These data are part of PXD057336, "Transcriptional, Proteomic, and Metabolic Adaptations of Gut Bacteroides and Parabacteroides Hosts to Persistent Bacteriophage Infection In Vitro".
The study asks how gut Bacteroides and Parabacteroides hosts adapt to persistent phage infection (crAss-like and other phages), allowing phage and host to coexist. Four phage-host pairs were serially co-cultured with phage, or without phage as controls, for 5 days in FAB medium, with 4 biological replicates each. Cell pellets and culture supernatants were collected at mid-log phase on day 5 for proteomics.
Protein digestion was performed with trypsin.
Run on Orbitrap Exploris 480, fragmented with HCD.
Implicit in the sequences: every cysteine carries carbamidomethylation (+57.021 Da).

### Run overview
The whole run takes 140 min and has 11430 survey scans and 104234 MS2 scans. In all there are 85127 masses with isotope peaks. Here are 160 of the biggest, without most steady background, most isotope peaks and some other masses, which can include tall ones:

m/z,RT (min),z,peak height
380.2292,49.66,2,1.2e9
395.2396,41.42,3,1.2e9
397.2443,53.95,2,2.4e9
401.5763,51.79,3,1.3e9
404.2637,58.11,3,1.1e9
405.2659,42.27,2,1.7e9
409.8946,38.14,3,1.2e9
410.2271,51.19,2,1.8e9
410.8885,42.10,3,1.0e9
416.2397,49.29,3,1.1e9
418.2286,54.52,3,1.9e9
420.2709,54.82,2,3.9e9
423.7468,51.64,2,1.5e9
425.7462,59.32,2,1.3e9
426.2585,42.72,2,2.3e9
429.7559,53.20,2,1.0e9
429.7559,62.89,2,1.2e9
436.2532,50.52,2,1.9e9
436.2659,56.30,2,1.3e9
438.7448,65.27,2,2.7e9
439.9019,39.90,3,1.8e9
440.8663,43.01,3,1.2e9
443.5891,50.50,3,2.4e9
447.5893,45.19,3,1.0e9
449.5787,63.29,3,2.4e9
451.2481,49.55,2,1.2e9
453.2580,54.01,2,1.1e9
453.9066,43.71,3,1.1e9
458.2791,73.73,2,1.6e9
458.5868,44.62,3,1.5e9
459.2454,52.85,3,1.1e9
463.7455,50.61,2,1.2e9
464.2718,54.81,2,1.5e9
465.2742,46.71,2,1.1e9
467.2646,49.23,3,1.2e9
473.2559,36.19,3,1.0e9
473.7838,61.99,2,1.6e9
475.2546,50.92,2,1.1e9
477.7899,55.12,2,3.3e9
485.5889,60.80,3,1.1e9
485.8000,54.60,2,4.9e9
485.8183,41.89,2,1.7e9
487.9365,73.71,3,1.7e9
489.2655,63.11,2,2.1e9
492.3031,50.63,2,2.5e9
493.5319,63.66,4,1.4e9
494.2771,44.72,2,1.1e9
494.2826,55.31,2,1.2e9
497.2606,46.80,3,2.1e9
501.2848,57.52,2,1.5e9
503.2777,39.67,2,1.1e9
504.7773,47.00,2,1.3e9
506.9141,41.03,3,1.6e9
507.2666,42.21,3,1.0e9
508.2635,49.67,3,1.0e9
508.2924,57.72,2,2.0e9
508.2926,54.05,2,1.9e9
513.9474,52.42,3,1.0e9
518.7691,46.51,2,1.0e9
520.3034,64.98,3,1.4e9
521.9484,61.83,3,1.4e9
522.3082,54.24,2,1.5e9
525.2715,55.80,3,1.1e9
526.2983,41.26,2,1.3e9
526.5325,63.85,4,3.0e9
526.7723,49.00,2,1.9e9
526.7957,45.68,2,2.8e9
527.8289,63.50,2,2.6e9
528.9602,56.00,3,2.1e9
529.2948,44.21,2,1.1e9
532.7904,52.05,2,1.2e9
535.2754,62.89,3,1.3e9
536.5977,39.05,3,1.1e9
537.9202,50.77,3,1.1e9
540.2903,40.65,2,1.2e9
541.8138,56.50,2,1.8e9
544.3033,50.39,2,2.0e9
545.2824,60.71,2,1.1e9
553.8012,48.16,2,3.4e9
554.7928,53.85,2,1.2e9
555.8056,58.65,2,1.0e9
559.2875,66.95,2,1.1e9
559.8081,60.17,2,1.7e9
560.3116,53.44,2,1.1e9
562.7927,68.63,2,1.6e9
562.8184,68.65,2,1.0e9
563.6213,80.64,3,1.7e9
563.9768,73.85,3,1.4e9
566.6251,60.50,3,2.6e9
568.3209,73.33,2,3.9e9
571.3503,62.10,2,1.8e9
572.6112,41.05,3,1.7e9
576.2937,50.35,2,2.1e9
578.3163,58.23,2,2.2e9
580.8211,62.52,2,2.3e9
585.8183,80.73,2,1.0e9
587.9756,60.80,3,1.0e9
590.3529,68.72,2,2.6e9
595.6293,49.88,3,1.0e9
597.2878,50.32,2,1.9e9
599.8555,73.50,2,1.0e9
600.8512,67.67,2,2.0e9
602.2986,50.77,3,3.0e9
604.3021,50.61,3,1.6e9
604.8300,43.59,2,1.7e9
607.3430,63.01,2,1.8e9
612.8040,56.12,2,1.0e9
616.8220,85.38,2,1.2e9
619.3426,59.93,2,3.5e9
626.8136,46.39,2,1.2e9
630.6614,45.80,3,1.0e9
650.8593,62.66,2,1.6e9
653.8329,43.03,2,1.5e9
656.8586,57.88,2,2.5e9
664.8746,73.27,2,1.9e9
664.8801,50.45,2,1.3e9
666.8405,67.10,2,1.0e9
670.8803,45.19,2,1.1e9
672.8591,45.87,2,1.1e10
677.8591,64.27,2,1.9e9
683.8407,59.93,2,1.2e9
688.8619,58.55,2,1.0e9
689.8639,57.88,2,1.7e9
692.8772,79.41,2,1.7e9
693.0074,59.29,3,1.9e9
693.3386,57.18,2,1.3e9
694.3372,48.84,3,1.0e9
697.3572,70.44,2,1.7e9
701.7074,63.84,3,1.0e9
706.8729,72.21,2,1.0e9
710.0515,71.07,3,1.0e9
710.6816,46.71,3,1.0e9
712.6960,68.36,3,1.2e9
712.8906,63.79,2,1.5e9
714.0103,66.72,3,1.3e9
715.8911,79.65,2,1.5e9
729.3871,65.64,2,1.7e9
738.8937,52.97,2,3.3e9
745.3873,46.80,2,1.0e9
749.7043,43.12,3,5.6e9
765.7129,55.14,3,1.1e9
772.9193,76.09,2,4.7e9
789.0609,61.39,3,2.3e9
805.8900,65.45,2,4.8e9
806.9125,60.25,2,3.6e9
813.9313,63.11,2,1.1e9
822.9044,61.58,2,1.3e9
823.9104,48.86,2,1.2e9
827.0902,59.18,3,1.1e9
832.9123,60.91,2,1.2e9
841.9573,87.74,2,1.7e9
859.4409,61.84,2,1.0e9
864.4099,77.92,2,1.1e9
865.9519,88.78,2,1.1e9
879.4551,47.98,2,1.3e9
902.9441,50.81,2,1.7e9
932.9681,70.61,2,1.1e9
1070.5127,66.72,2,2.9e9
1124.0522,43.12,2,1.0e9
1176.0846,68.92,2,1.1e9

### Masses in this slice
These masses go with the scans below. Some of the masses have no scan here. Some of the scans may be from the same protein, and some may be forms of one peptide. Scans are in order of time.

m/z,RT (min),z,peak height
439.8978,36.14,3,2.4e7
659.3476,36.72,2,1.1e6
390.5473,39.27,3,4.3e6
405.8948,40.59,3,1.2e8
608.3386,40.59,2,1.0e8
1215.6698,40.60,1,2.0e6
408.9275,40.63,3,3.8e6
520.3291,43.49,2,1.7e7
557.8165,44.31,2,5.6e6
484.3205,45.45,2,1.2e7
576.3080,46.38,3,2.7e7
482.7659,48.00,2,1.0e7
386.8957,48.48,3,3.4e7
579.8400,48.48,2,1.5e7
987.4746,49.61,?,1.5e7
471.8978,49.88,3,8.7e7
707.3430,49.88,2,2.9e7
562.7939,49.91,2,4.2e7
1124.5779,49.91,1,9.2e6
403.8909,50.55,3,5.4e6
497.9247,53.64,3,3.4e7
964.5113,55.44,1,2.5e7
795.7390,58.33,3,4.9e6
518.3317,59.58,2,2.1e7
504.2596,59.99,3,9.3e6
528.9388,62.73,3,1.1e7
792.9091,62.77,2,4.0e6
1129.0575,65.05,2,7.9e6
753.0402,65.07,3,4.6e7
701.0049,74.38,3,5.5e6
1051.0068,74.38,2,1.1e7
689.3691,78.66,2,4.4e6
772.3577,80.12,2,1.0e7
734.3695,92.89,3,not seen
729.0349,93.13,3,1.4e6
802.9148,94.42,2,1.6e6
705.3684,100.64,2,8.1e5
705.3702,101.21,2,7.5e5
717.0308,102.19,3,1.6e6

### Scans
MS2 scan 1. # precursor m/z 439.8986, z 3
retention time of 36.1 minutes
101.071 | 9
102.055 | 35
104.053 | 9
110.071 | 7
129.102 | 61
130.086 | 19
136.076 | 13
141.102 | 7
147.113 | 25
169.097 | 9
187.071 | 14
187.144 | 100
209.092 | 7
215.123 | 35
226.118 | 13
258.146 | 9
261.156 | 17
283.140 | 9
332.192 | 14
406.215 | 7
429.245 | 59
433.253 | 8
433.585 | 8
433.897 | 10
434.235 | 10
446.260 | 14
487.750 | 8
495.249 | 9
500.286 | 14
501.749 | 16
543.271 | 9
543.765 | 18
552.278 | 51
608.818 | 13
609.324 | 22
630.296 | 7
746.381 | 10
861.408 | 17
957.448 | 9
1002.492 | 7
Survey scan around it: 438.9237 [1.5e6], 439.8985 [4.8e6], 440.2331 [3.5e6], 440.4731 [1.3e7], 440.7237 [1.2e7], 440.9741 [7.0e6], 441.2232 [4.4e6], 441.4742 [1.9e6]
Proposed peptide: TLNKDHYGLEK 99%
From: Lon protease (lon2, A0A6N2XLI0, Bacteroides intestinalis)
Identified fragments:
147.113 y1+
446.260 y4+
609.324 y5+
746.381 y6+
861.408 y7+
552.278 y9++
608.818 y10++
406.215 y10+++
129.102 y1-H2O+
130.086 y1-NH3+
258.146 y2-H2O+
215.123 y4-NH3++
543.271 y9-H2O++
543.765 y9-NH3++
187.144 a2+
433.897 precursor-H2O+++
102.055 imm E
110.071 imm H
136.076 imm Y
434.235 precursor-H2O+++ iso1

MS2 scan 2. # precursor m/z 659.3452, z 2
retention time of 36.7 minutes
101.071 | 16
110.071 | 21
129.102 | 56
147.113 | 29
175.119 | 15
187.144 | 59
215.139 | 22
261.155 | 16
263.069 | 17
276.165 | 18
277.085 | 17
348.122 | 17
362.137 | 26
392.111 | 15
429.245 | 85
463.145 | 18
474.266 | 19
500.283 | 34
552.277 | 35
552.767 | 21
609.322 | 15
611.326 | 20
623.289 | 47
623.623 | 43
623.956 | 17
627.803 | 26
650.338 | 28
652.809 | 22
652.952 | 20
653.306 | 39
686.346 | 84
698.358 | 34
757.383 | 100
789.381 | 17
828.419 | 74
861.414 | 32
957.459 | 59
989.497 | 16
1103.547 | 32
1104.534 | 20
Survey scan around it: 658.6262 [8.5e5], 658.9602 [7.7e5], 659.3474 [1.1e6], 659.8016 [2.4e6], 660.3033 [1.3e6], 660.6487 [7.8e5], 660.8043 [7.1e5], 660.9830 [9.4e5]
Same neutral mass as scan 1, at another charge. The peaks in common include that scan's y1+, y5+, y7+ and y9++.
Proposed peptide: TLNKDHYGLEK 99%
From: Lon protease (lon2, A0A6N2XLI0, Bacteroides intestinalis)
Identified fragments:
147.113 y1+
609.322 y5+
861.414 y7+
989.497 y8+
1103.547 y9+
552.277 y9++
215.139 b2+
129.102 y1-H2O+
187.144 a2+
650.338 precursor-H2O++
110.071 imm H
Likely co-fragmented peptide: VDM(+15.99)EAAGEAPANK/2 at m/z 659.80, with y2+ 261.155, b3+ 362.137, y4+ 429.245, y5+ 500.283, y7+ 686.346, y8+ 757.383, y9+ 828.419, y10+ 957.459

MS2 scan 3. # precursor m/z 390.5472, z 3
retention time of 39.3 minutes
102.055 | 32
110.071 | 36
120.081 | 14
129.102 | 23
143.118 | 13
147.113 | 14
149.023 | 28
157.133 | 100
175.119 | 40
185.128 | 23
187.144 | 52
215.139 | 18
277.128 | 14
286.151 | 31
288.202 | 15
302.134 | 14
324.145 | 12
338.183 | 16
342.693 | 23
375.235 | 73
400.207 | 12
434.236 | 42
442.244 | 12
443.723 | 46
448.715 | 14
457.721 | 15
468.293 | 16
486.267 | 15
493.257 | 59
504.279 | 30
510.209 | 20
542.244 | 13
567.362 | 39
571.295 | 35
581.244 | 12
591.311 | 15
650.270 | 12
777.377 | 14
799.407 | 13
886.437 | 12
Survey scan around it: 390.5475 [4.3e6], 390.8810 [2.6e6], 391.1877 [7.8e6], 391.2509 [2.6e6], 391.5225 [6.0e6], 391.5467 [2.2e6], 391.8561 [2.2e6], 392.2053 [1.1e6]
Proposed peptide: AIVSDIHGTTR 99%
From: tRNA modification GTPase MnmE (mnmE_2, A0A6N2XE10, Bacteroides intestinalis)
Identified fragments:
175.119 y1+
434.236 y4+
571.295 y5+
286.151 y5++
342.693 y6++
799.407 y7+
400.207 y7++
886.437 y8+
443.723 y8++
493.257 y9++
185.128 b2+
157.133 a2+
302.134 internal VSD
110.071 imm H
Likely co-fragmented peptide: AWHDASESIR/3 at m/z 391.19, with y2+ 288.202, y3+ 375.235, y4+ 504.279, b4+ 510.209, b5+ 581.244, y5+ 591.311, y7+ 777.377

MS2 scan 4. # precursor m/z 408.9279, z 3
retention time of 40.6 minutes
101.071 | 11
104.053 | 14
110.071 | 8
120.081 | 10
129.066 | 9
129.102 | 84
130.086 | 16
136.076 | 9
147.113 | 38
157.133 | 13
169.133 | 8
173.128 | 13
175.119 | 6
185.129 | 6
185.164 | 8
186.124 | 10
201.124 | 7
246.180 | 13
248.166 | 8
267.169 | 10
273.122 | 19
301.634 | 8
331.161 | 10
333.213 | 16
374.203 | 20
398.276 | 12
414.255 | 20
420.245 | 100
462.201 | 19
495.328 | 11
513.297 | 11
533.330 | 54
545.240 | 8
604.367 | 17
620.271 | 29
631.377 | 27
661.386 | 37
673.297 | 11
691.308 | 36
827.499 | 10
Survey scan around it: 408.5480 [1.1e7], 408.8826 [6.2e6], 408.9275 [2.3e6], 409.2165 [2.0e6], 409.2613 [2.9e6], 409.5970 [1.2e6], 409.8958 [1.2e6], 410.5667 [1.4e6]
Proposed peptide: GKVLPVGGIKEK 90%
From: Lon protease (lon2, A0A6N2XLI0, Bacteroides intestinalis)
Identified fragments:
147.113 y1+
631.377 y6+
827.499 y8+
414.255 y8++
186.124 b2+
398.276 b4+
495.328 b5+
248.166 b5++
129.102 y1-H2O+
130.086 y1-NH3+

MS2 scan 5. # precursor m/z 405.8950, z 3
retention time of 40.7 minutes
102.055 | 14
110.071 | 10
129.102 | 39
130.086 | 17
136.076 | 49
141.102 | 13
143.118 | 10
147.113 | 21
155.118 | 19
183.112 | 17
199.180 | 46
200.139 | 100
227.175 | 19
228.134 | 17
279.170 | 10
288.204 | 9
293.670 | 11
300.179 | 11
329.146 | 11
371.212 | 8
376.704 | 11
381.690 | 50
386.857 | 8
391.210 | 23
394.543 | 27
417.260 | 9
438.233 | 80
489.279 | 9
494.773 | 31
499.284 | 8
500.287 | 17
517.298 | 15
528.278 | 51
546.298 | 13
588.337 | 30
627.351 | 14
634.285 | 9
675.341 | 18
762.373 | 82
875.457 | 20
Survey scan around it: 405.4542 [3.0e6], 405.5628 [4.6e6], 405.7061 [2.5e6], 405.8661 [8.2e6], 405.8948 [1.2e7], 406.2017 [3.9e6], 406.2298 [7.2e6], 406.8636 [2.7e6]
Proposed peptide: NIILSEENRK 99%
From: Lon protease (lon2, A0A6N2XLI0, Bacteroides intestinalis)
Identified fragments:
147.113 y1+
417.260 y3+
546.298 y4+
675.341 y5+
762.373 y6+
381.690 y6++
875.457 y7+
438.233 y7++
494.773 y8++
228.134 b2+
129.102 y1-H2O+
130.086 y1-NH3+
200.139 a2+
199.180 internal II-CO
227.175 internal II
102.055 imm E

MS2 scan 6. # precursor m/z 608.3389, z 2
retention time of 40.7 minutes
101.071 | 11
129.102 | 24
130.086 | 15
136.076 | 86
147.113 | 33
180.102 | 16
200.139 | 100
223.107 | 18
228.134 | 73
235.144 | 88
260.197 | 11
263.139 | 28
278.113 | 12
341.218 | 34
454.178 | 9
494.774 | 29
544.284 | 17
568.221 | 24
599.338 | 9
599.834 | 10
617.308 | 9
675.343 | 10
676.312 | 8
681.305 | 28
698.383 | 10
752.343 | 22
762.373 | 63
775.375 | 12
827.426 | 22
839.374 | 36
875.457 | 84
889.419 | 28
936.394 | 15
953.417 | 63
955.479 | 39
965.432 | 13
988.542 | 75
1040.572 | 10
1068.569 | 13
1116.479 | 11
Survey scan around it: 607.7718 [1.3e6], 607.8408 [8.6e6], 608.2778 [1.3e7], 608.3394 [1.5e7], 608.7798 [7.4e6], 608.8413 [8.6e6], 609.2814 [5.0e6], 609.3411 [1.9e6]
Same neutral mass as scan 5, at another charge and at about the same time. Shared peaks include that scan's b2+, y1+, y5+, y6+, y7+ and y8++.
Proposed peptide: NIILSEENRK 99%
From: Lon protease (lon2, A0A6N2XLI0, Bacteroides intestinalis)
Identified fragments:
147.113 y1+
675.343 y5+
762.373 y6+
875.457 y7+
988.542 y8+
494.774 y8++
228.134 b2+
341.218 b3+
129.102 y1-H2O+
130.086 y1-NH3+
200.139 a2+
599.338 precursor-H2O++
Likely co-fragmented peptide: VYNSALNM(+15.99)CK/2 at m/z 608.28, with b2+ 263.139, y3+ 454.178, y4+ 568.221, y5+ 681.305, y6+ 752.343, y7+ 839.374, y8+ 953.417, y9+ 1116.479

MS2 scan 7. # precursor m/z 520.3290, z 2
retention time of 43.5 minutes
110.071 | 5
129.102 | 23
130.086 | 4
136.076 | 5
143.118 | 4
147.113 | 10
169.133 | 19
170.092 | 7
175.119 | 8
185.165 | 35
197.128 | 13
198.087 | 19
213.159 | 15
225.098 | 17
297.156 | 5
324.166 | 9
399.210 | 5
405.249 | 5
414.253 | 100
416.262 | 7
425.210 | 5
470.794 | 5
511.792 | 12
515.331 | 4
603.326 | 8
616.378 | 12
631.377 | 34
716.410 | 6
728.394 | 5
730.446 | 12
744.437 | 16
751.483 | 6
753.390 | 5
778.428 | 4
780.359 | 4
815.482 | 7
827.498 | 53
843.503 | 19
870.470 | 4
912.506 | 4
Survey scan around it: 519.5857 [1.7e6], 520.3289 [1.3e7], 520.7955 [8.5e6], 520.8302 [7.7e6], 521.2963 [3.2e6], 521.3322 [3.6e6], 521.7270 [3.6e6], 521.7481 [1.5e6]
Relative to scan 4, the neutral mass is about 185.12 Da lighter. The peaks in common include scan 4's y1+, y6+, y8+ and y8++. Moved by the same mass: scan 4's b4+ to 213.159 (b2+ here).
Proposed peptide: VLPVGGIKEK 99%
From: Lon protease (lon2, A0A6N2XLI0, Bacteroides intestinalis)
Identified fragments:
147.113 y1+
631.377 y6+
730.446 y7+
827.498 y8+
414.253 y8++
470.794 y9++
213.159 b2+
129.102 y1-H2O+
130.086 y1-NH3+
405.249 y8-H2O++
185.165 a2+
169.133 internal PV-CO
197.128 internal PV

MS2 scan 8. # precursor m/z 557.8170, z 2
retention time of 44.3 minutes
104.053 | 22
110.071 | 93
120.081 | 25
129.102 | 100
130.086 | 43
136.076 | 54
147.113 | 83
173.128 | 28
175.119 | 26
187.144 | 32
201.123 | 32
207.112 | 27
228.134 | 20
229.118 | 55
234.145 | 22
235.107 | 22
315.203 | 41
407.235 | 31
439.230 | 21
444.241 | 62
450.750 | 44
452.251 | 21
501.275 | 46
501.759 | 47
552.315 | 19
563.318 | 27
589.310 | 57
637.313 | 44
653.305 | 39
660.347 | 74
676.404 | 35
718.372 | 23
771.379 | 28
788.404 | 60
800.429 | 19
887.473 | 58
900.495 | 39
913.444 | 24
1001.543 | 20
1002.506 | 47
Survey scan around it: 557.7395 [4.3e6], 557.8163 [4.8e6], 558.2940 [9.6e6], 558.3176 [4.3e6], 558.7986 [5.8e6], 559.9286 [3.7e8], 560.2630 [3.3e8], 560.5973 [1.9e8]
Proposed peptide: ITSHIFTPAK 99%
From: tRNA modification GTPase MnmE (mnmE_2, A0A6N2XE10, Bacteroides intestinalis)
Identified fragments:
147.113 y1+
315.203 y3+
563.318 y5+
676.404 y6+
407.235 y7++
900.495 y8+
450.750 y8++
1001.543 y9+
501.275 y9++
439.230 b4+
552.315 b5+
800.429 b7+
129.102 y1-H2O+
130.086 y1-NH3+
201.123 y2-NH3+
187.144 a2+
110.071 imm H
120.081 imm F
Likely co-fragmented peptide: LDVQAHAFSK/2 at m/z 558.29, with b2+ 229.118, y2+ 234.145, y4+ 452.251, y5+ 589.310, y6+ 660.347, y7+ 788.404, y8+ 887.473, y9+ 1002.506

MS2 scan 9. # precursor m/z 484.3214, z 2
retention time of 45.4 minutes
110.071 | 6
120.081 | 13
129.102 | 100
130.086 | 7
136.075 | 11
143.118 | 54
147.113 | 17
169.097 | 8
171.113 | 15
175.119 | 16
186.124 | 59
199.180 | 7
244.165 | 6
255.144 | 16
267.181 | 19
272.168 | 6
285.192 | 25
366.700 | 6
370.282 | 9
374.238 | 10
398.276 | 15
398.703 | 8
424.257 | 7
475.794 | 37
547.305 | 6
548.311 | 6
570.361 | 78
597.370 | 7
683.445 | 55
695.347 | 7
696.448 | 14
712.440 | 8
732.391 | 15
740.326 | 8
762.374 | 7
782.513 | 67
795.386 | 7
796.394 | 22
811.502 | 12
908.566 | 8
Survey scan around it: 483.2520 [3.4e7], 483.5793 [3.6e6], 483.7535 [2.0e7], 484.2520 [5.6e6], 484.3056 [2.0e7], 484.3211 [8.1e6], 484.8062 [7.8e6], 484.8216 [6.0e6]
Compared with scan 4, this peptide measures about 257.13 Da lighter. The peaks in common include that scan's b2+, b4+ and y1+. Shifted by that mass: scan 4's y6+ to 374.238 (y4+ here), y8+ to 570.361 (y6+ here).
Proposed peptide: GKVLPVGGIK 90%
From: Lon protease (lon2, A0A6N2XLI0, Bacteroides intestinalis)
Identified fragments:
147.113 y1+
374.238 y4+
570.361 y6+
683.445 y7+
782.513 y8+
186.124 b2+
285.192 b3+
398.276 b4+
129.102 y1-H2O+
130.086 y1-NH3+
169.097 b2-NH3+
267.181 b3-H2O+
370.282 a4+
143.118 internal GI-CO
171.113 internal GI
424.257 internal PVGGI

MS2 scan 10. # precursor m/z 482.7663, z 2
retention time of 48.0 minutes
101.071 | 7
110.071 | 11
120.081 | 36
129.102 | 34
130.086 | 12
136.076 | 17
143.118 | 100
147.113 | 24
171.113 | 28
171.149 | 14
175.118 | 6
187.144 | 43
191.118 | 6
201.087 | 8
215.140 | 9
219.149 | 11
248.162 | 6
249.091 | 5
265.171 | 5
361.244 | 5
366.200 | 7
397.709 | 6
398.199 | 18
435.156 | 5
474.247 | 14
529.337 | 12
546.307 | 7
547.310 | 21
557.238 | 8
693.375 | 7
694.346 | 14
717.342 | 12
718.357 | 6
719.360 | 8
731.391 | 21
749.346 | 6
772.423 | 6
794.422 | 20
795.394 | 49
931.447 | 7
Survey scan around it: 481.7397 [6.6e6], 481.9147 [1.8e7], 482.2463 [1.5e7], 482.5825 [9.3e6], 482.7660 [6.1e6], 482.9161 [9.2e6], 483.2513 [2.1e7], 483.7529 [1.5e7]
Proposed peptide: GLTFHYVK 99%
From: Lon protease (lon2, A0A6N2XLI0, Bacteroides intestinalis)
Identified fragments:
147.113 y1+
546.307 y4+
693.375 y5+
794.422 y6+
397.709 y6++
171.113 b2+
719.360 b6+
129.102 y1-H2O+
130.086 y1-NH3+
143.118 a2+
474.247 precursor-NH3++
187.144 internal LT-CO
215.140 internal LT
110.071 imm H
120.081 imm F
136.076 imm Y
Likely co-fragmented peptide: AVTM(+15.99)ADITK/2 at m/z 483.25, with y2+ 248.162, y3+ 361.244, y5+ 547.310, y6+ 694.346, y7+ 795.394

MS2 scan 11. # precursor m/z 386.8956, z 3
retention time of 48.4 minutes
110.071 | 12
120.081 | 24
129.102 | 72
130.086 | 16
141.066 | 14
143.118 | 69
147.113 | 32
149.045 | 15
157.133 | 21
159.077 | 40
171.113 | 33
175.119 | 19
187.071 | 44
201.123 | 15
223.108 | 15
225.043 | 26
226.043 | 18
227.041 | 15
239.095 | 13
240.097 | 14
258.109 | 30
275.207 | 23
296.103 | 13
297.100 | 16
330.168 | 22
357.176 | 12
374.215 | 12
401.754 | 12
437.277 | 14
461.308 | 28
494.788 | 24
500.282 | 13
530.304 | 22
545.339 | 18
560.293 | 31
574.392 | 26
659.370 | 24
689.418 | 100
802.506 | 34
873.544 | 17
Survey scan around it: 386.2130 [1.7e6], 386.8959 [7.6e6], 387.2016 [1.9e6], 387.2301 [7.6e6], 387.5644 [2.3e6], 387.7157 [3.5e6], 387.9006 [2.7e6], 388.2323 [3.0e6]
Proposed peptide: VADAIDLSVKK 99%
From: Lon protease (lon2, A0A6N2XLI0, Bacteroides intestinalis)
Identified fragments:
147.113 y1+
275.207 y2+
461.308 y4+
574.392 y5+
689.418 y6+
802.506 y7+
401.754 y7++
873.544 y8+
437.277 y8++
494.788 y9++
530.304 y10++
171.113 b2+
357.176 b4+
129.102 y1-H2O+
130.086 y1-NH3+
143.118 a2+
159.077 internal AD-CO
187.071 internal AD
201.123 internal LS
258.109 internal ADA

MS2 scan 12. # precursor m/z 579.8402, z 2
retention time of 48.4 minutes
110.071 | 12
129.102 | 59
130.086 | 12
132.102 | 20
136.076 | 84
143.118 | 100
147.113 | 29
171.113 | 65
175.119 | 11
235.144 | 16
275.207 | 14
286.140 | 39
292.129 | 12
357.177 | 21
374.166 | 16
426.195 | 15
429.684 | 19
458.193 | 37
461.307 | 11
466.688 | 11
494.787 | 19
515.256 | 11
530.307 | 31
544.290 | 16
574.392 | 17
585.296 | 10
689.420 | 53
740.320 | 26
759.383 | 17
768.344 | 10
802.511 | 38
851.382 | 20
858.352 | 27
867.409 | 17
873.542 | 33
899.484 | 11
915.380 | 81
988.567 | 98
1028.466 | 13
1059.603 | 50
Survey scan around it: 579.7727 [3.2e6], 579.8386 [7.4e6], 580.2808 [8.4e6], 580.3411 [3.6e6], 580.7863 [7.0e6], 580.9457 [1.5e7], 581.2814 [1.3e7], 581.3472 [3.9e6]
Same neutral mass as scan 11, at another charge and at about the same time. The peaks in common include that scan's y1+, y2+, y4+, y5+, y6+, y8+, y9++ and y10++.
Proposed peptide: VADAIDLSVKK 99%
From: Lon protease (lon2, A0A6N2XLI0, Bacteroides intestinalis)
Identified fragments:
147.113 y1+
275.207 y2+
461.307 y4+
574.392 y5+
689.420 y6+
873.542 y8+
988.567 y9+
494.787 y9++
1059.603 y10+
530.307 y10++
171.113 b2+
286.140 b3+
357.177 b4+
129.102 y1-H2O+
130.086 y1-NH3+
143.118 a2+

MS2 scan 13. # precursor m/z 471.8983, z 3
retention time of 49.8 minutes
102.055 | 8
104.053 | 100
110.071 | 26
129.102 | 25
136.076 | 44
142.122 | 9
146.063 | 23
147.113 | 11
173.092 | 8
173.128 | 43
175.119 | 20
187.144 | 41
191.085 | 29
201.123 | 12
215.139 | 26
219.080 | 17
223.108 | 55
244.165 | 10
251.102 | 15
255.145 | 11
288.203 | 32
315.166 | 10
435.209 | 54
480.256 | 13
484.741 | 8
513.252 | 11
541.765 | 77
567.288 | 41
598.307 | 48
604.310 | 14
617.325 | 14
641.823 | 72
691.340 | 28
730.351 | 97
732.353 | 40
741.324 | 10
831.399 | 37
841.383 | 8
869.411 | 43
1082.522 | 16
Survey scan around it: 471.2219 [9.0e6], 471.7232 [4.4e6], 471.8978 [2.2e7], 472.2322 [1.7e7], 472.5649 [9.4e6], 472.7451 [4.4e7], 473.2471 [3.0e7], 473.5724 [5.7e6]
Proposed peptide: MSLGGVHDEAEIR 99%
From: Lon protease (lon2, A0A6N2XLI0, Bacteroides intestinalis)
Identified fragments:
175.119 y1+
288.203 y2+
617.325 y5+
732.353 y6+
869.411 y7+
435.209 y7++
484.741 y8++
513.252 y9++
1082.522 y10+
541.765 y10++
598.307 y11++
641.823 y12++
219.080 b2+
191.085 a2+
173.128 internal SL-CO
201.123 internal SL
315.166 internal SLGG
102.055 imm E
104.053 imm M
110.071 imm H

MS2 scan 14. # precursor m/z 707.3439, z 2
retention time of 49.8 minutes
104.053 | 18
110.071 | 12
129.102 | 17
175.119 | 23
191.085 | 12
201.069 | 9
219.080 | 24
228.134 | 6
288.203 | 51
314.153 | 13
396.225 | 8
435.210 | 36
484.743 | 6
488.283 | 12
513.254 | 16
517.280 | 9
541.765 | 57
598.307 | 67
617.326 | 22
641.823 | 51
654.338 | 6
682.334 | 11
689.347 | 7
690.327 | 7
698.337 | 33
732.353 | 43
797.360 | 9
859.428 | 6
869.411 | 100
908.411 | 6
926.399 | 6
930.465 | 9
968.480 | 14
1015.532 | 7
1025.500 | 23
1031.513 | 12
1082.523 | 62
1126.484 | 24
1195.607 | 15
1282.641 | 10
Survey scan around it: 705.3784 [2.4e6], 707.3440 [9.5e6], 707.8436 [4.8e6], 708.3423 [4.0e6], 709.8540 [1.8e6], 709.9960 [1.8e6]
The same neutral mass as scan 13, in a different charge state and at about the same time. The peaks in common include that scan's y7+, y7++, y8++, y9++, y10+, y10++, y11++ and y12++.
Proposed peptide: MSLGGVHDEAEIR 99%
From: Lon protease (lon2, A0A6N2XLI0, Bacteroides intestinalis)
Identified fragments:
175.119 y1+
288.203 y2+
488.283 y4+
617.326 y5+
732.353 y6+
869.411 y7+
435.210 y7++
968.480 y8+
484.743 y8++
1025.500 y9+
513.254 y9++
1082.523 y10+
541.765 y10++
1195.607 y11+
598.307 y11++
1282.641 y12+
641.823 y12++
219.080 b2+
682.334 b7+
797.360 b8+
926.399 b9+
1126.484 b11+
201.069 b2-H2O+
314.153 b3-H2O+
191.085 a2+
654.338 a7+
698.337 precursor-H2O++
228.134 internal LGG
104.053 imm M
110.071 imm H

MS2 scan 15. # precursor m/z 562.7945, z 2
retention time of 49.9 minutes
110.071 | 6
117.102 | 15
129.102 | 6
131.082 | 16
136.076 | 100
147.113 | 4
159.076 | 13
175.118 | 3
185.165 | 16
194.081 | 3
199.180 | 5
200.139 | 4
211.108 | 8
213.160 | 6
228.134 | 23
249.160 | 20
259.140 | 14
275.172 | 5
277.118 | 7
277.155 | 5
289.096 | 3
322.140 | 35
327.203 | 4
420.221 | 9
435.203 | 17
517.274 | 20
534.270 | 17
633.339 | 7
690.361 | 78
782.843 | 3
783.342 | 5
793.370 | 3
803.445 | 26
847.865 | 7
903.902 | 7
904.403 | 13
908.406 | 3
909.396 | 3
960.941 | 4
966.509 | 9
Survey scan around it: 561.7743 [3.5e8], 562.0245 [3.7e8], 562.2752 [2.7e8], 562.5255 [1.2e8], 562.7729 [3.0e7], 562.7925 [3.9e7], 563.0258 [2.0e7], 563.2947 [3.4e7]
Proposed peptide: SAYIGVVCQK 99%
From: Lon protease (lon2, A0A6N2XLI0, Bacteroides intestinalis)
Identified fragments:
147.113 y1+
275.172 y2+
435.203 y3+
534.270 y4+
633.339 y5+
690.361 y6+
803.445 y7+
966.509 y8+
159.076 b2+
322.140 b3+
129.102 y1-H2O+
131.082 a2+
249.160 internal YI-CO
277.155 internal YI
289.096 internal CQ
136.076 imm Y

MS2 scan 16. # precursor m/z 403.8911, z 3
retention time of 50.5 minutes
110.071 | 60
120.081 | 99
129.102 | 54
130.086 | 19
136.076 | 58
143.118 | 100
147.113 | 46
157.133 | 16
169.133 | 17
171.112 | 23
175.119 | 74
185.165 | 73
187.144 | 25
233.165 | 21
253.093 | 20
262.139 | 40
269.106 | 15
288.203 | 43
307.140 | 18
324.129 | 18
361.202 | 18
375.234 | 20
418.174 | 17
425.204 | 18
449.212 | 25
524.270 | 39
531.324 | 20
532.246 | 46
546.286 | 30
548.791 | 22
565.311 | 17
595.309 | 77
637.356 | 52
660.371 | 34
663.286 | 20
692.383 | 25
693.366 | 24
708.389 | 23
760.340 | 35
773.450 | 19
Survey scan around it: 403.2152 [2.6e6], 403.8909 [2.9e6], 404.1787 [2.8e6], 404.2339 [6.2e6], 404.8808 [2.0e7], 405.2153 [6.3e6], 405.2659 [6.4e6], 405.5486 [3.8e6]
Proposed peptide: LADHIEGVISR 99%
From: tRNA modification GTPase MnmE (mnmE_2, A0A6N2XE10, Bacteroides intestinalis)
Identified fragments:
175.119 y1+
375.234 y3+
531.324 y5+
660.371 y6+
773.450 y7+
548.791 y10++
157.133 a2+
110.071 imm H

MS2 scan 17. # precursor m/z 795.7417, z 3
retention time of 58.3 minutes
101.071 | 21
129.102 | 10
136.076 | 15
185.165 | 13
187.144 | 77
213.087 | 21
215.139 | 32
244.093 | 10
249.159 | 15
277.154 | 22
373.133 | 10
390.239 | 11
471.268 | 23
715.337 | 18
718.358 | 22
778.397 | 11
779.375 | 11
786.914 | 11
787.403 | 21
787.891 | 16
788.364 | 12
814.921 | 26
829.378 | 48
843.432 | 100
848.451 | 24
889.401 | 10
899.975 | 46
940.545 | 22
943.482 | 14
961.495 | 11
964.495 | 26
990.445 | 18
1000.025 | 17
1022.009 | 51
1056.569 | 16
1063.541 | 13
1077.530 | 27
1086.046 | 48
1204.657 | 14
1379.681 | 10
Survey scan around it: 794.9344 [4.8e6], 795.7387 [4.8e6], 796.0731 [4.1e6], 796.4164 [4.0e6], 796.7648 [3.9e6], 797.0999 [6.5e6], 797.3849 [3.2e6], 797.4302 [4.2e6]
Proposed peptide: TIQDELGGGGQEQEIEELRRK 90%
From: Lon protease (lon2, A0A6N2XLI0, Bacteroides intestinalis)
Identified fragments:
814.921 y14++
843.432 y15++
899.975 y16++
964.495 y17++
1022.009 y18++
1086.046 y19++
215.139 b2+
129.102 y1-H2O+
1077.530 y19-NH3++
187.144 a2+
244.093 internal QD
373.133 internal QDE
101.071 imm Q
Likely co-fragmented peptide: GIRGDSENPDSESDSISEVYTPTIQKEPK/4 at m/z 795.38, with b7+ 715.337, b8+ 829.378, y8+ 940.545, y10+ 1204.657

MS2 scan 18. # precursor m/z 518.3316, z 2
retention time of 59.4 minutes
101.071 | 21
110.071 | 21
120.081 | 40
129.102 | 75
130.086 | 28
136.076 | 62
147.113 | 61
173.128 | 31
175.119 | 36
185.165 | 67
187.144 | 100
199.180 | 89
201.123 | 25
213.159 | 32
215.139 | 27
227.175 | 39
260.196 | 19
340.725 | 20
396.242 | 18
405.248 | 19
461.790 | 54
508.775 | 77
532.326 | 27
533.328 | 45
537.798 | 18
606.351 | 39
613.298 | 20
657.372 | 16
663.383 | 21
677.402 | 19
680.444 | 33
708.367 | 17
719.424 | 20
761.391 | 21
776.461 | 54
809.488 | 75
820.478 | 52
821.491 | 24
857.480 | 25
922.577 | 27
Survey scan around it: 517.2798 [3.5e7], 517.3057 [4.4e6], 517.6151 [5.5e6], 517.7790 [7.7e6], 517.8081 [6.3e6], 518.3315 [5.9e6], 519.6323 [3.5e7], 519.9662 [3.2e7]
Proposed peptide: ILEHLAVLK 75% / IIEHLAVLK 25%
The I/L forms fit the peaks equally well.
From: Lon protease (lon2, A0A6N2XLI0, Bacteroides intestinalis)
Identified fragments, assuming the first:
147.113 y1+
260.196 y2+
680.444 y6+
340.725 y6++
809.488 y7+
405.248 y7++
922.577 y8+
461.790 y8++
227.175 b2+
677.402 b6+
776.461 b7+
129.102 y1-H2O+
130.086 y1-NH3+
396.242 y7-H2O++
199.180 a2+
185.165 internal VL-CO
213.159 internal VL
110.071 imm H

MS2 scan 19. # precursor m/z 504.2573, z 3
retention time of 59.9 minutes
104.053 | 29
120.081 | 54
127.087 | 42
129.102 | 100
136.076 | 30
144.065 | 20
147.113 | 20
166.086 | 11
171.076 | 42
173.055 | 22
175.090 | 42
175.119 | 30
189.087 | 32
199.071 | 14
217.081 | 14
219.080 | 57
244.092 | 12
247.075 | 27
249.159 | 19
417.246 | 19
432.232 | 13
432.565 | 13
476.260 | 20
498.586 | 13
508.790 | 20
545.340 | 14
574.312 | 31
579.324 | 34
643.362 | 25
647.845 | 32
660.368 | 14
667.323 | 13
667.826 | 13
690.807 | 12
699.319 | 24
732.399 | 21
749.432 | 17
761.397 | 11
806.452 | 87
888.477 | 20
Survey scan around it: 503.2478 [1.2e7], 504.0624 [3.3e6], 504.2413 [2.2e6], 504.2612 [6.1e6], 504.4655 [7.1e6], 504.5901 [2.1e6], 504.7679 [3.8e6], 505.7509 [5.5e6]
Proposed peptide: DTFMKEVDKLER 99%
From: Lon protease (lon2, A0A6N2XLI0, Bacteroides intestinalis)
Identified fragments:
175.119 y1+
417.246 y3+
545.340 y4+
660.368 y5+
888.477 y7+
508.790 y8++
574.312 y9++
647.845 y10++
432.232 y10+++
217.081 b2+
199.071 b2-H2O+
189.087 a2+
498.586 precursor-NH3+++
104.053 imm M
120.081 imm F
432.565 y10+++ iso1

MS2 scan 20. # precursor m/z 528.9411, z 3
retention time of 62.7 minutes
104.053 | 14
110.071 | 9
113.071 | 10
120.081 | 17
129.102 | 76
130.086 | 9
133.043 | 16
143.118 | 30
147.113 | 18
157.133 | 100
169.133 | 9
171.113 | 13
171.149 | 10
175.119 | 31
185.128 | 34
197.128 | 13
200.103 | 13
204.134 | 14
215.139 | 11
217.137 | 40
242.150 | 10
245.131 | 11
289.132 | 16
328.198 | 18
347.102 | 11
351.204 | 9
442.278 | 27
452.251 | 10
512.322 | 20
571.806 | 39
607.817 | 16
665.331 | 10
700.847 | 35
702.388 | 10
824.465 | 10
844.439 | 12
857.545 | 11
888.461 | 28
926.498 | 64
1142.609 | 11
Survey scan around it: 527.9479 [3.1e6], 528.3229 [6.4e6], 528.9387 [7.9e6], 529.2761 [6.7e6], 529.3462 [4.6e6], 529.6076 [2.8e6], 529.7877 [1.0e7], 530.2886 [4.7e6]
Proposed peptide: ALADCKPYTLTFGK 99%
From: tRNA modification GTPase MnmE (mnmE_2, A0A6N2XE10, Bacteroides intestinalis)
Identified fragments:
147.113 y1+
204.134 y2+
351.204 y3+
452.251 y4+
926.498 y8+
607.817 y10++
665.331 y11++
700.847 y12++
185.128 b2+
129.102 y1-H2O+
130.086 y1-NH3+
157.133 a2+
347.102 internal ADC
120.081 imm F
133.043 imm C(cam)

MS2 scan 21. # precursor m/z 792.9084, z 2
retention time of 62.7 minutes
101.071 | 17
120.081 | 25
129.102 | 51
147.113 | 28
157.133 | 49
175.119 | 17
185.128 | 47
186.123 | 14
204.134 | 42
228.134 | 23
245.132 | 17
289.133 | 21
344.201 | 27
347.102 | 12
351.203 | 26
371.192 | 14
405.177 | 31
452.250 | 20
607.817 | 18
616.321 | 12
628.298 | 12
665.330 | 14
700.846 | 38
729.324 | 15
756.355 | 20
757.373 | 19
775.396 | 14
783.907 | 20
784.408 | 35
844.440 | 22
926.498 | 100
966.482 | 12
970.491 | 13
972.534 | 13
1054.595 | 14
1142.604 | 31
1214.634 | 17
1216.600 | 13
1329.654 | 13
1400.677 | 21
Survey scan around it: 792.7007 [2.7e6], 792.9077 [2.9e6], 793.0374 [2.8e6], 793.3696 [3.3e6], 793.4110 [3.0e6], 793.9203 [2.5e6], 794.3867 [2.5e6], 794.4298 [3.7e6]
Same neutral mass as scan 20, in a different charge state and at about the same time. The peaks in common include that scan's y1+, y2+, y3+, y4+, y8+, y10++, y11++ and y12++.
Proposed peptide: ALADCKPYTLTFGK 99%
From: tRNA modification GTPase MnmE (mnmE_2, A0A6N2XE10, Bacteroides intestinalis)
Identified fragments:
147.113 y1+
204.134 y2+
351.203 y3+
452.250 y4+
926.498 y8+
1054.595 y9+
1214.634 y10+
607.817 y10++
1329.654 y11+
665.330 y11++
1400.677 y12+
700.846 y12++
185.128 b2+
371.192 b4+
129.102 y1-H2O+
186.123 y2-H2O+
1216.600 b11-H2O+
157.133 a2+
783.907 precursor-H2O++
289.133 internal CK
347.102 internal ADC
120.081 imm F
784.408 precursor-H2O++ iso1

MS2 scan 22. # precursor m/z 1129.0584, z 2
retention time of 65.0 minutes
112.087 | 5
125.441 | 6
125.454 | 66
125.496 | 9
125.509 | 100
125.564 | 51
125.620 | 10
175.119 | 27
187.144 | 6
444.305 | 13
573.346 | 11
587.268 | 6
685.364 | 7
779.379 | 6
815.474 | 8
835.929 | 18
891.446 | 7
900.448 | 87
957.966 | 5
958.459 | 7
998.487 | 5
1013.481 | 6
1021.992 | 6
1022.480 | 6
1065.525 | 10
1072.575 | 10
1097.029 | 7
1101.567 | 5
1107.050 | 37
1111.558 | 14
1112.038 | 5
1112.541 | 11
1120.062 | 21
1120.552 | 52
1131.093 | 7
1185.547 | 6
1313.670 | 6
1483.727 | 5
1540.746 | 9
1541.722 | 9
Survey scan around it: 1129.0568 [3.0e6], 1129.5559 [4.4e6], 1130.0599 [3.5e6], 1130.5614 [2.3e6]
Relative to scan 17, the neutral mass is about 128.10 Da lighter. Moved by the same mass, divided by the ion's charge: that scan's y15++ to 779.379 (y14++ here), y16++ to 835.929 (y15++ here), y17++ to 900.448 (y16++ here), y18++ to 957.966 (y17++ here), y19++ to 1021.992 (y18++ here).
Proposed peptide: TIQDELGGGGQEQEIEELRR 99%
From: Lon protease (lon2, A0A6N2XLI0, Bacteroides intestinalis)
Identified fragments:
175.119 y1+
444.305 y3+
573.346 y4+
815.474 y6+
1072.575 y8+
779.379 y14++
835.929 y15++
900.448 y16++
957.966 y17++
1021.992 y18++
587.268 b5+
1185.547 b12+
685.364 y5-NH3+
1483.727 y13-NH3+
1540.746 y14-NH3+
891.446 y16-H2O++
1013.481 y18-NH3++
187.144 a2+
1120.062 precursor-H2O++
1120.552 precursor-NH3++
112.087 imm R-NH3
958.459 y17++ iso1

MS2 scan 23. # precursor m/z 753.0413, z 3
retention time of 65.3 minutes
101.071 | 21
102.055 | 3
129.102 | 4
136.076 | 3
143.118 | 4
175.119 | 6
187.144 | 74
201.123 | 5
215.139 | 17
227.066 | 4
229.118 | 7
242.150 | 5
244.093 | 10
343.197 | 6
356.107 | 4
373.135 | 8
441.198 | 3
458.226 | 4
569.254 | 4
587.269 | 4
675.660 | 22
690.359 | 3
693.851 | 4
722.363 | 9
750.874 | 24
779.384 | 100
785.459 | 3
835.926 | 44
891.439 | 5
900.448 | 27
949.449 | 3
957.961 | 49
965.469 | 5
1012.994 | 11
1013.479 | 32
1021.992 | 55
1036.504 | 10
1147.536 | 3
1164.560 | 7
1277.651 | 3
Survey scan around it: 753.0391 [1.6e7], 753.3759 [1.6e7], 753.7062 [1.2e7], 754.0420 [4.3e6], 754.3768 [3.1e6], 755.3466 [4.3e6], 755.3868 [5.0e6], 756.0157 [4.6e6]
The same neutral mass as scan 22, at another charge and at about the same time. Shared peaks include that scan's b5+, y1+, y14++, y15++, y16++, y17++ and y18++.
Proposed peptide: TIQDELGGGGQEQEIEELRR 90%
From: Lon protease (lon2, A0A6N2XLI0, Bacteroides intestinalis)
Identified fragments:
175.119 y1+
693.851 y11++
722.363 y12++
750.874 y13++
779.384 y14++
835.926 y15++
900.448 y16++
957.961 y17++
1021.992 y18++
215.139 b2+
343.197 b3+
458.226 b4+
587.269 b5+
891.439 y16-H2O++
949.449 y17-NH3++
1012.994 y18-H2O++
1013.479 y18-NH3++
441.198 b4-NH3+
569.254 b5-H2O+
187.144 a2+
242.150 internal IQ
244.093 internal QD
373.135 internal QDE
101.071 imm Q
102.055 imm E

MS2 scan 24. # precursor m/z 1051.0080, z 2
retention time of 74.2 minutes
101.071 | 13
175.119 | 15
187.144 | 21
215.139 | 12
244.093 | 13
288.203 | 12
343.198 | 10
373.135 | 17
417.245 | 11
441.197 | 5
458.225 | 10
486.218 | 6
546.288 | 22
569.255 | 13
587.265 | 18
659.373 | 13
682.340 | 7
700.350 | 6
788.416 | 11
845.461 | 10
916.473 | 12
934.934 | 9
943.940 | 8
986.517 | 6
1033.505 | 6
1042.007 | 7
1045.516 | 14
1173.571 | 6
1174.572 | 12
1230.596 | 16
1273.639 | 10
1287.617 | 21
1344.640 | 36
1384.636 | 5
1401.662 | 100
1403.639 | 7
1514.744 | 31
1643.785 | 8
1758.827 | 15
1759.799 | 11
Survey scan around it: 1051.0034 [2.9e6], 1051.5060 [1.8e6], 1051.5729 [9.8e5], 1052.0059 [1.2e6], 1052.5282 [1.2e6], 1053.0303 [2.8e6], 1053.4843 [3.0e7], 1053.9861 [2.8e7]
Relative to scan 23, the neutral mass is about 156.10 Da lighter. The peaks in common include scan 23's b2+, b3+, b4+, b5+ and y1+. Shifted by that mass, divided by the ion's charge: that scan's y18++ to 943.940 (y17++ here).
Proposed peptide: TIQDELGGGGQEQEIEELR 99%
From: Lon protease (lon2, A0A6N2XLI0, Bacteroides intestinalis)
Identified fragments:
175.119 y1+
288.203 y2+
417.245 y3+
546.288 y4+
659.373 y5+
788.416 y6+
916.473 y7+
1045.516 y8+
1173.571 y9+
1230.596 y10+
1287.617 y11+
1344.640 y12+
1401.662 y13+
1514.744 y14+
1643.785 y15+
1758.827 y16+
943.940 y17++
215.139 b2+
343.198 b3+
458.225 b4+
587.265 b5+
700.350 b6+
1384.636 y13-NH3+
934.934 y17-H2O++
441.197 b4-NH3+
569.255 b5-H2O+
682.340 b6-H2O+
187.144 a2+
1042.007 precursor-H2O++
244.093 internal QD
373.135 internal QDE
486.218 internal IQDE
101.071 imm Q

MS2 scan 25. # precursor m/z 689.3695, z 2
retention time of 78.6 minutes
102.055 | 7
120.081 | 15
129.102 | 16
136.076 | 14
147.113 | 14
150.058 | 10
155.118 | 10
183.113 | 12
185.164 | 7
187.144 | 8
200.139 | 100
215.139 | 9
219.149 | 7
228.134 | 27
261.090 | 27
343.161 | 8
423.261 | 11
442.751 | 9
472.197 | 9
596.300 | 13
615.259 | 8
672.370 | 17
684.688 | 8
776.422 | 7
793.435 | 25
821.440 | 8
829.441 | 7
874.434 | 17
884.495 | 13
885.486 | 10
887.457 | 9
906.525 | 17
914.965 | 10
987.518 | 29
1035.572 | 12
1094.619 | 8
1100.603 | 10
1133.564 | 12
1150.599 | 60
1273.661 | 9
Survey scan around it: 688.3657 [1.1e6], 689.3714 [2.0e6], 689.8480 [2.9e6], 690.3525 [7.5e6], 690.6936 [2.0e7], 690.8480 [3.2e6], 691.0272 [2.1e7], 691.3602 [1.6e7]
Proposed peptide: NIDEIQEIYLK 99%
From: Lon protease (lon2, A0A6N2XLI0, Bacteroides intestinalis)
Identified fragments:
147.113 y1+
423.261 y3+
793.435 y6+
906.525 y7+
1035.572 y8+
1150.599 y9+
228.134 b2+
343.161 b3+
472.197 b4+
129.102 y1-H2O+
776.422 y6-NH3+
1133.564 y9-NH3+
200.139 a2+
102.055 imm E
136.076 imm Y

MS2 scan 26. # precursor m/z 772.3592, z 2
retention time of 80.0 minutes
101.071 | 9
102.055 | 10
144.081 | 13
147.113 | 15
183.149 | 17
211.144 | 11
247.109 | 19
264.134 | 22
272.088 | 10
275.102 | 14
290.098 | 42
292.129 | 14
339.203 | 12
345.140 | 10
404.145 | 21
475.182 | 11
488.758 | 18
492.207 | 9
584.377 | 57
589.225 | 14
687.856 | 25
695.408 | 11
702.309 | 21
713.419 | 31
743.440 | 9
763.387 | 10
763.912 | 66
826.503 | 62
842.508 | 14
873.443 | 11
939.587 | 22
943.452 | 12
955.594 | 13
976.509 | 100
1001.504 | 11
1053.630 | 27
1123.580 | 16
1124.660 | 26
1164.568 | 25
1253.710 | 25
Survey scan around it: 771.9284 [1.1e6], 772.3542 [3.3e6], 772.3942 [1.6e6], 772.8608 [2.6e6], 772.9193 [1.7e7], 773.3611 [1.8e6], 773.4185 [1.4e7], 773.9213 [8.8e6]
Proposed peptide: SSDMFPQDSAFAIK 90%
From: Lon protease (lon2, A0A6N2XLI0, Bacteroides intestinalis)
Identified fragments:
147.113 y1+
976.509 y9+
488.758 y9++
1123.580 y10+
290.098 b3+
272.088 b3-H2O+
101.071 imm Q
Likely co-fragmented peptide: QYEANIIEPLQVK/2 at m/z 772.92, with b2+ 292.129, b4+ 492.207, y5+ 584.377, y6+ 713.419, y7+ 826.503, y8+ 939.587, y9+ 1053.630, y10+ 1124.660, y11+ 1253.710

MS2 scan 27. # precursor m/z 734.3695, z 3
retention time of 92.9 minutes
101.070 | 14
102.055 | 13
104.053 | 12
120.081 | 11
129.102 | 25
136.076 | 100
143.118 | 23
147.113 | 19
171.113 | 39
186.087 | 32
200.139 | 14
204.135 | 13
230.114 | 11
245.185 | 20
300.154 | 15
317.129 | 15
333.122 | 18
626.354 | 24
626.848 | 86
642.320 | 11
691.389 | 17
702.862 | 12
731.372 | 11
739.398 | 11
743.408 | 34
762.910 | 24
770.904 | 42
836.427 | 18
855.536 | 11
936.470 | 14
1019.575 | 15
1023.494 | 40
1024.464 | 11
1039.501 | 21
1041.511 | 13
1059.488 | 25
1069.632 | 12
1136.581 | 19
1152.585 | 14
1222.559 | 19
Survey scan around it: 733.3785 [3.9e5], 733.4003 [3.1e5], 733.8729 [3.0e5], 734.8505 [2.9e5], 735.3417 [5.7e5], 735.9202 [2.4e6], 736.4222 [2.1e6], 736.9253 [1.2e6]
Proposed peptide: VAETEMPM(+15.99)LEDLHTIGTIGK 80% / VAETEM(+15.99)PMLEDLHTIGTIGK 10%
The site of the modification is ambiguous.
From: Lon protease (lon2, A0A6N2XLI0, Bacteroides intestinalis)
Identified fragments, assuming the first:
147.113 y1+
204.135 y2+
770.904 y14++
836.427 y15++
171.113 b2+
300.154 b3+
129.102 y1-H2O+
143.118 a2+
102.055 imm E
104.053 imm M

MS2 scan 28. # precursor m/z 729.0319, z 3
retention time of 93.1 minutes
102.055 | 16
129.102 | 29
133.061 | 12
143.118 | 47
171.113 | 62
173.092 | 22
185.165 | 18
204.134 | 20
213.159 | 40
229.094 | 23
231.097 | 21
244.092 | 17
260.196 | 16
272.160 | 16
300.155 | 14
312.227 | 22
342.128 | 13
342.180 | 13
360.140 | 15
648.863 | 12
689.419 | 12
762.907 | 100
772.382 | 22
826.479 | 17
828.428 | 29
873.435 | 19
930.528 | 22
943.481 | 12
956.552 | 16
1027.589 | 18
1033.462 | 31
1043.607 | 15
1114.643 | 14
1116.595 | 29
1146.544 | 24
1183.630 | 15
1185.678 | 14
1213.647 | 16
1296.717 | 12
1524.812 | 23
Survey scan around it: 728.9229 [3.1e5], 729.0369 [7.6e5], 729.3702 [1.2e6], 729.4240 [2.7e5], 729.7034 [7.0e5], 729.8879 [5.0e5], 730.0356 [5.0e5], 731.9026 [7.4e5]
Proposed peptide: VAETEMPMLEDLHTIGTIGK 90%
From: Lon protease (lon2, A0A6N2XLI0, Bacteroides intestinalis)
Identified fragments:
204.134 y2+
689.419 y7+
826.479 y8+
1183.630 y11+
1296.717 y12+
648.863 y12++
1524.812 y14+
762.907 y14++
828.428 y15++
943.481 y17++
171.113 b2+
300.155 b3+
129.102 y1-H2O+
143.118 a2+
272.160 a3+
231.097 internal ET
342.128 internal ETE-H2O
360.140 internal ETE
102.055 imm E
Likely co-fragmented peptide: TAVAAIEAAGGSVVKL/2 at m/z 728.92, with b2+ 173.092, y2+ 260.196, y10+ 930.528, y11+ 1043.607, y12+ 1114.643, y13+ 1185.678

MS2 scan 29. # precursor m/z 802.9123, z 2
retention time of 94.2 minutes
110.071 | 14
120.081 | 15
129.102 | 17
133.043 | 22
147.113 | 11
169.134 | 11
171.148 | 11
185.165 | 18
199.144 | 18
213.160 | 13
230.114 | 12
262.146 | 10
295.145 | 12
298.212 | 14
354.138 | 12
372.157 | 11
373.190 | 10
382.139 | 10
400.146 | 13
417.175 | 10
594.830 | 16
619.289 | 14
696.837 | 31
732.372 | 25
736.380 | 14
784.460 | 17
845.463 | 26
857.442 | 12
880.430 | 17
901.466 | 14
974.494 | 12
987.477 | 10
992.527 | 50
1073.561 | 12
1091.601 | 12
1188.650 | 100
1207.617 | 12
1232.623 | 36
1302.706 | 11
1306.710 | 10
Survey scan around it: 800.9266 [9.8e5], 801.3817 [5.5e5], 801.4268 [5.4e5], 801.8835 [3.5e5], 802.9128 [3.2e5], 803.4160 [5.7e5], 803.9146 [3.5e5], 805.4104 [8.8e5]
Proposed peptide: AGSSNPVFILDEIDK 99%
From: Lon protease (lon2, A0A6N2XLI0, Bacteroides intestinalis)
Identified fragments:
147.113 y1+
619.289 y5+
732.372 y6+
845.463 y7+
992.527 y8+
1091.601 y9+
1188.650 y10+
594.830 y10++
1302.706 y11+
417.175 b5+
129.102 y1-H2O+
400.146 b5-NH3+
120.081 imm F

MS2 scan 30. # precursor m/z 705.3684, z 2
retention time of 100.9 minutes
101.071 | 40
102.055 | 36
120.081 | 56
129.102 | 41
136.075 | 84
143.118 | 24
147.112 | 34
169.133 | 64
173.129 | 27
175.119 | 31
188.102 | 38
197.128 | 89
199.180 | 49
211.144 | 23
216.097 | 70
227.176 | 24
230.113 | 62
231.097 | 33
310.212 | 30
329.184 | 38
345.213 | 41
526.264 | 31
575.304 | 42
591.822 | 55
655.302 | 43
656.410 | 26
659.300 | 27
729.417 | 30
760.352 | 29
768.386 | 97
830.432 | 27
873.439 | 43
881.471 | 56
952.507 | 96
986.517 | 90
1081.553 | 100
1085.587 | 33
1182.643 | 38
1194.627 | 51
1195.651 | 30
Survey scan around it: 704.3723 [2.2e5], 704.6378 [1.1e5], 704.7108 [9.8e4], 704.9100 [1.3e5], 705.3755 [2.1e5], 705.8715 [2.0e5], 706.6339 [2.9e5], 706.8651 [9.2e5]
Proposed peptide: NTLEAIIESYTR 99%
From: Lon protease (lon2, A0A6N2XLI0, Bacteroides intestinalis)
Identified fragments:
175.119 y1+
526.264 y4+
655.302 y5+
768.386 y6+
881.471 y7+
952.507 y8+
1081.553 y9+
1194.627 y10+
216.097 b2+
329.184 b3+
188.102 a2+
102.055 imm E
136.075 imm Y

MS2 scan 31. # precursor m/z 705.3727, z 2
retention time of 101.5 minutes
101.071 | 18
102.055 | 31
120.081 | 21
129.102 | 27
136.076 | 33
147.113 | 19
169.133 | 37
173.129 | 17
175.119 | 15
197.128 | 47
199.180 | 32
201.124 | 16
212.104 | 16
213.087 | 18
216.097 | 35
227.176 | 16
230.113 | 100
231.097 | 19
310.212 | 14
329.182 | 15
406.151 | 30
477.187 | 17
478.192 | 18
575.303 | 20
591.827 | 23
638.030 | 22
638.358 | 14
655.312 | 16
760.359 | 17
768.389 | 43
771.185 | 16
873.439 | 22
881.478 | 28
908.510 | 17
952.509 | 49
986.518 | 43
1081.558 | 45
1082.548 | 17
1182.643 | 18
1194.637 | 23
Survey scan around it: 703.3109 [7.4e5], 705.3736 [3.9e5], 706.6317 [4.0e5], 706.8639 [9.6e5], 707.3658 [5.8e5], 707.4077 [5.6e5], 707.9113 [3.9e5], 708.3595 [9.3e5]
Same precursor as scan 30. The peaks in common include scan 30's b3+, y1+, y5+, y6+, y7+, y8+, y9+ and y10+.
Proposed peptide: NTLEAIIESYTR 90%
From: Lon protease (lon2, A0A6N2XLI0, Bacteroides intestinalis)
Identified fragments:
175.119 y1+
655.312 y5+
768.389 y6+
881.478 y7+
952.509 y8+
1081.558 y9+
1194.637 y10+
216.097 b2+
329.182 b3+
102.055 imm E
136.076 imm Y

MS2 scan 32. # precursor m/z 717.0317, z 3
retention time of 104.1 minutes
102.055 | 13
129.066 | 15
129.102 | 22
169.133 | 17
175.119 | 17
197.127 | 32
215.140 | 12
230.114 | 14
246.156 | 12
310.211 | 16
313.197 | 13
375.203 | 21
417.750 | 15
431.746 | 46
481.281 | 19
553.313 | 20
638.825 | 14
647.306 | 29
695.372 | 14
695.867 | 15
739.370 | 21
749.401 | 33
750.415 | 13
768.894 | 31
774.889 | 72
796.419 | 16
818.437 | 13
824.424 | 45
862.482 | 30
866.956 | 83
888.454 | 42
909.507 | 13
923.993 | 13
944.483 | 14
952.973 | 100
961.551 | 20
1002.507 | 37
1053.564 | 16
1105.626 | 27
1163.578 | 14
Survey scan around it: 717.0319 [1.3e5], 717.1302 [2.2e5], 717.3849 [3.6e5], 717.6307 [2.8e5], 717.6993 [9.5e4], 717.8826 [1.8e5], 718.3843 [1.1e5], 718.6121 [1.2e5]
Proposed peptide: AGSSNPVFILDEIDKVSSDR 90%
From: Lon protease (lon2, A0A6N2XLI0, Bacteroides intestinalis)
Identified fragments:
175.119 y1+
638.825 y11++
695.372 y12++
768.894 y13++
818.437 y14++
866.956 y15++
923.993 y16++
129.066 b2+
1002.507 y18-NH3++
102.055 imm E
695.867 y12++ iso1

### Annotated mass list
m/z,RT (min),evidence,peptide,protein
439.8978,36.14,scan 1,TLNKDHYGLEK,lon2
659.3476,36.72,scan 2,TLNKDHYGLEK,lon2
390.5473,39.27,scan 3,AIVSDIHGTTR,tRNA modification GTPase MnmE (A0A6N2XE10)
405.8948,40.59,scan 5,NIILSEENRK,lon2
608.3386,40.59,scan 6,NIILSEENRK,lon2
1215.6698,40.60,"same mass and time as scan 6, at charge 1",NIILSEENRK,lon2
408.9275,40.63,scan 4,GKVLPVGGIKEK,lon2
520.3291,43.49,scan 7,VLPVGGIKEK,lon2
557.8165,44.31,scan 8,ITSHIFTPAK,tRNA modification GTPase MnmE (A0A6N2XE10)
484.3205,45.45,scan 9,GKVLPVGGIK,lon2
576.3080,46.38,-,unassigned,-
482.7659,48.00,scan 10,GLTFHYVK,lon2
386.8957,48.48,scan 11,VADAIDLSVKK,lon2
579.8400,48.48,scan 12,VADAIDLSVKK,lon2
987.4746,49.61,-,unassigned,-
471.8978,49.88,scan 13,MSLGGVHDEAEIR,lon2
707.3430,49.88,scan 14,MSLGGVHDEAEIR,lon2
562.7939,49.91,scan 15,SAYIGVVCQK,lon2
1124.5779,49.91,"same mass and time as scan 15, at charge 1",SAYIGVVCQK,lon2
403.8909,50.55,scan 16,LADHIEGVISR,tRNA modification GTPase MnmE (A0A6N2XE10)
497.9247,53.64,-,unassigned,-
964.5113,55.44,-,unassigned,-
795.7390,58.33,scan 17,TIQDELGGGGQEQEIEELRRK,lon2
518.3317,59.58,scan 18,ILEHLAVLK (I or L uncertain),lon2
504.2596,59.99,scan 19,DTFMKEVDKLER,lon2
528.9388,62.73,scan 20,ALADCKPYTLTFGK,tRNA modification GTPase MnmE (A0A6N2XE10)
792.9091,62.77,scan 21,ALADCKPYTLTFGK,tRNA modification GTPase MnmE (A0A6N2XE10)
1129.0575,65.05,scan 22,TIQDELGGGGQEQEIEELRR,lon2
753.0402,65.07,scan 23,TIQDELGGGGQEQEIEELRR,lon2
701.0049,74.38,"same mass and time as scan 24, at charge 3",TIQDELGGGGQEQEIEELR,lon2
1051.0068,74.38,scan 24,TIQDELGGGGQEQEIEELR,lon2
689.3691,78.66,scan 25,NIDEIQEIYLK,lon2
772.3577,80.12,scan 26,SSDMFPQDSAFAIK,lon2
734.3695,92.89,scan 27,VAETEMPM(+15.99)LEDLHTIGTIGK (site uncertain),lon2
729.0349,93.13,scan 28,VAETEMPMLEDLHTIGTIGK,lon2
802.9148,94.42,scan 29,AGSSNPVFILDEIDK,lon2
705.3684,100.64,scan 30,NTLEAIIESYTR,lon2
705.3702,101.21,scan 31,NTLEAIIESYTR,lon2
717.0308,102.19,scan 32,AGSSNPVFILDEIDKVSSDR,lon2

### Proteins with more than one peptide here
- Scans 1, 2, 4, 5, 6, 7, 9, 10, 11, 12, 13, 14, 15, 17, 18, 19, 22, 23, 24, 25, 26, 27, 28, 29, 30, 31 and 32: 20 peptides of Lon protease (lon2, A0A6N2XLI0, Bacteroides intestinalis). These scans cover residues 77-106, 176-189, 268-288, 300-311, 350-360, 365-373, 411-423, 444-463, 558-569, 744-755, 766-794 and 809-819 of its 827 residues.
- Scans 3, 8, 16, 20 and 21: 4 peptides of tRNA modification GTPase MnmE (mnmE_2, A0A6N2XE10, Bacteroides intestinalis). These scans cover residues 45-54, 58-71, 212-222 and 262-272 of its 480 residues.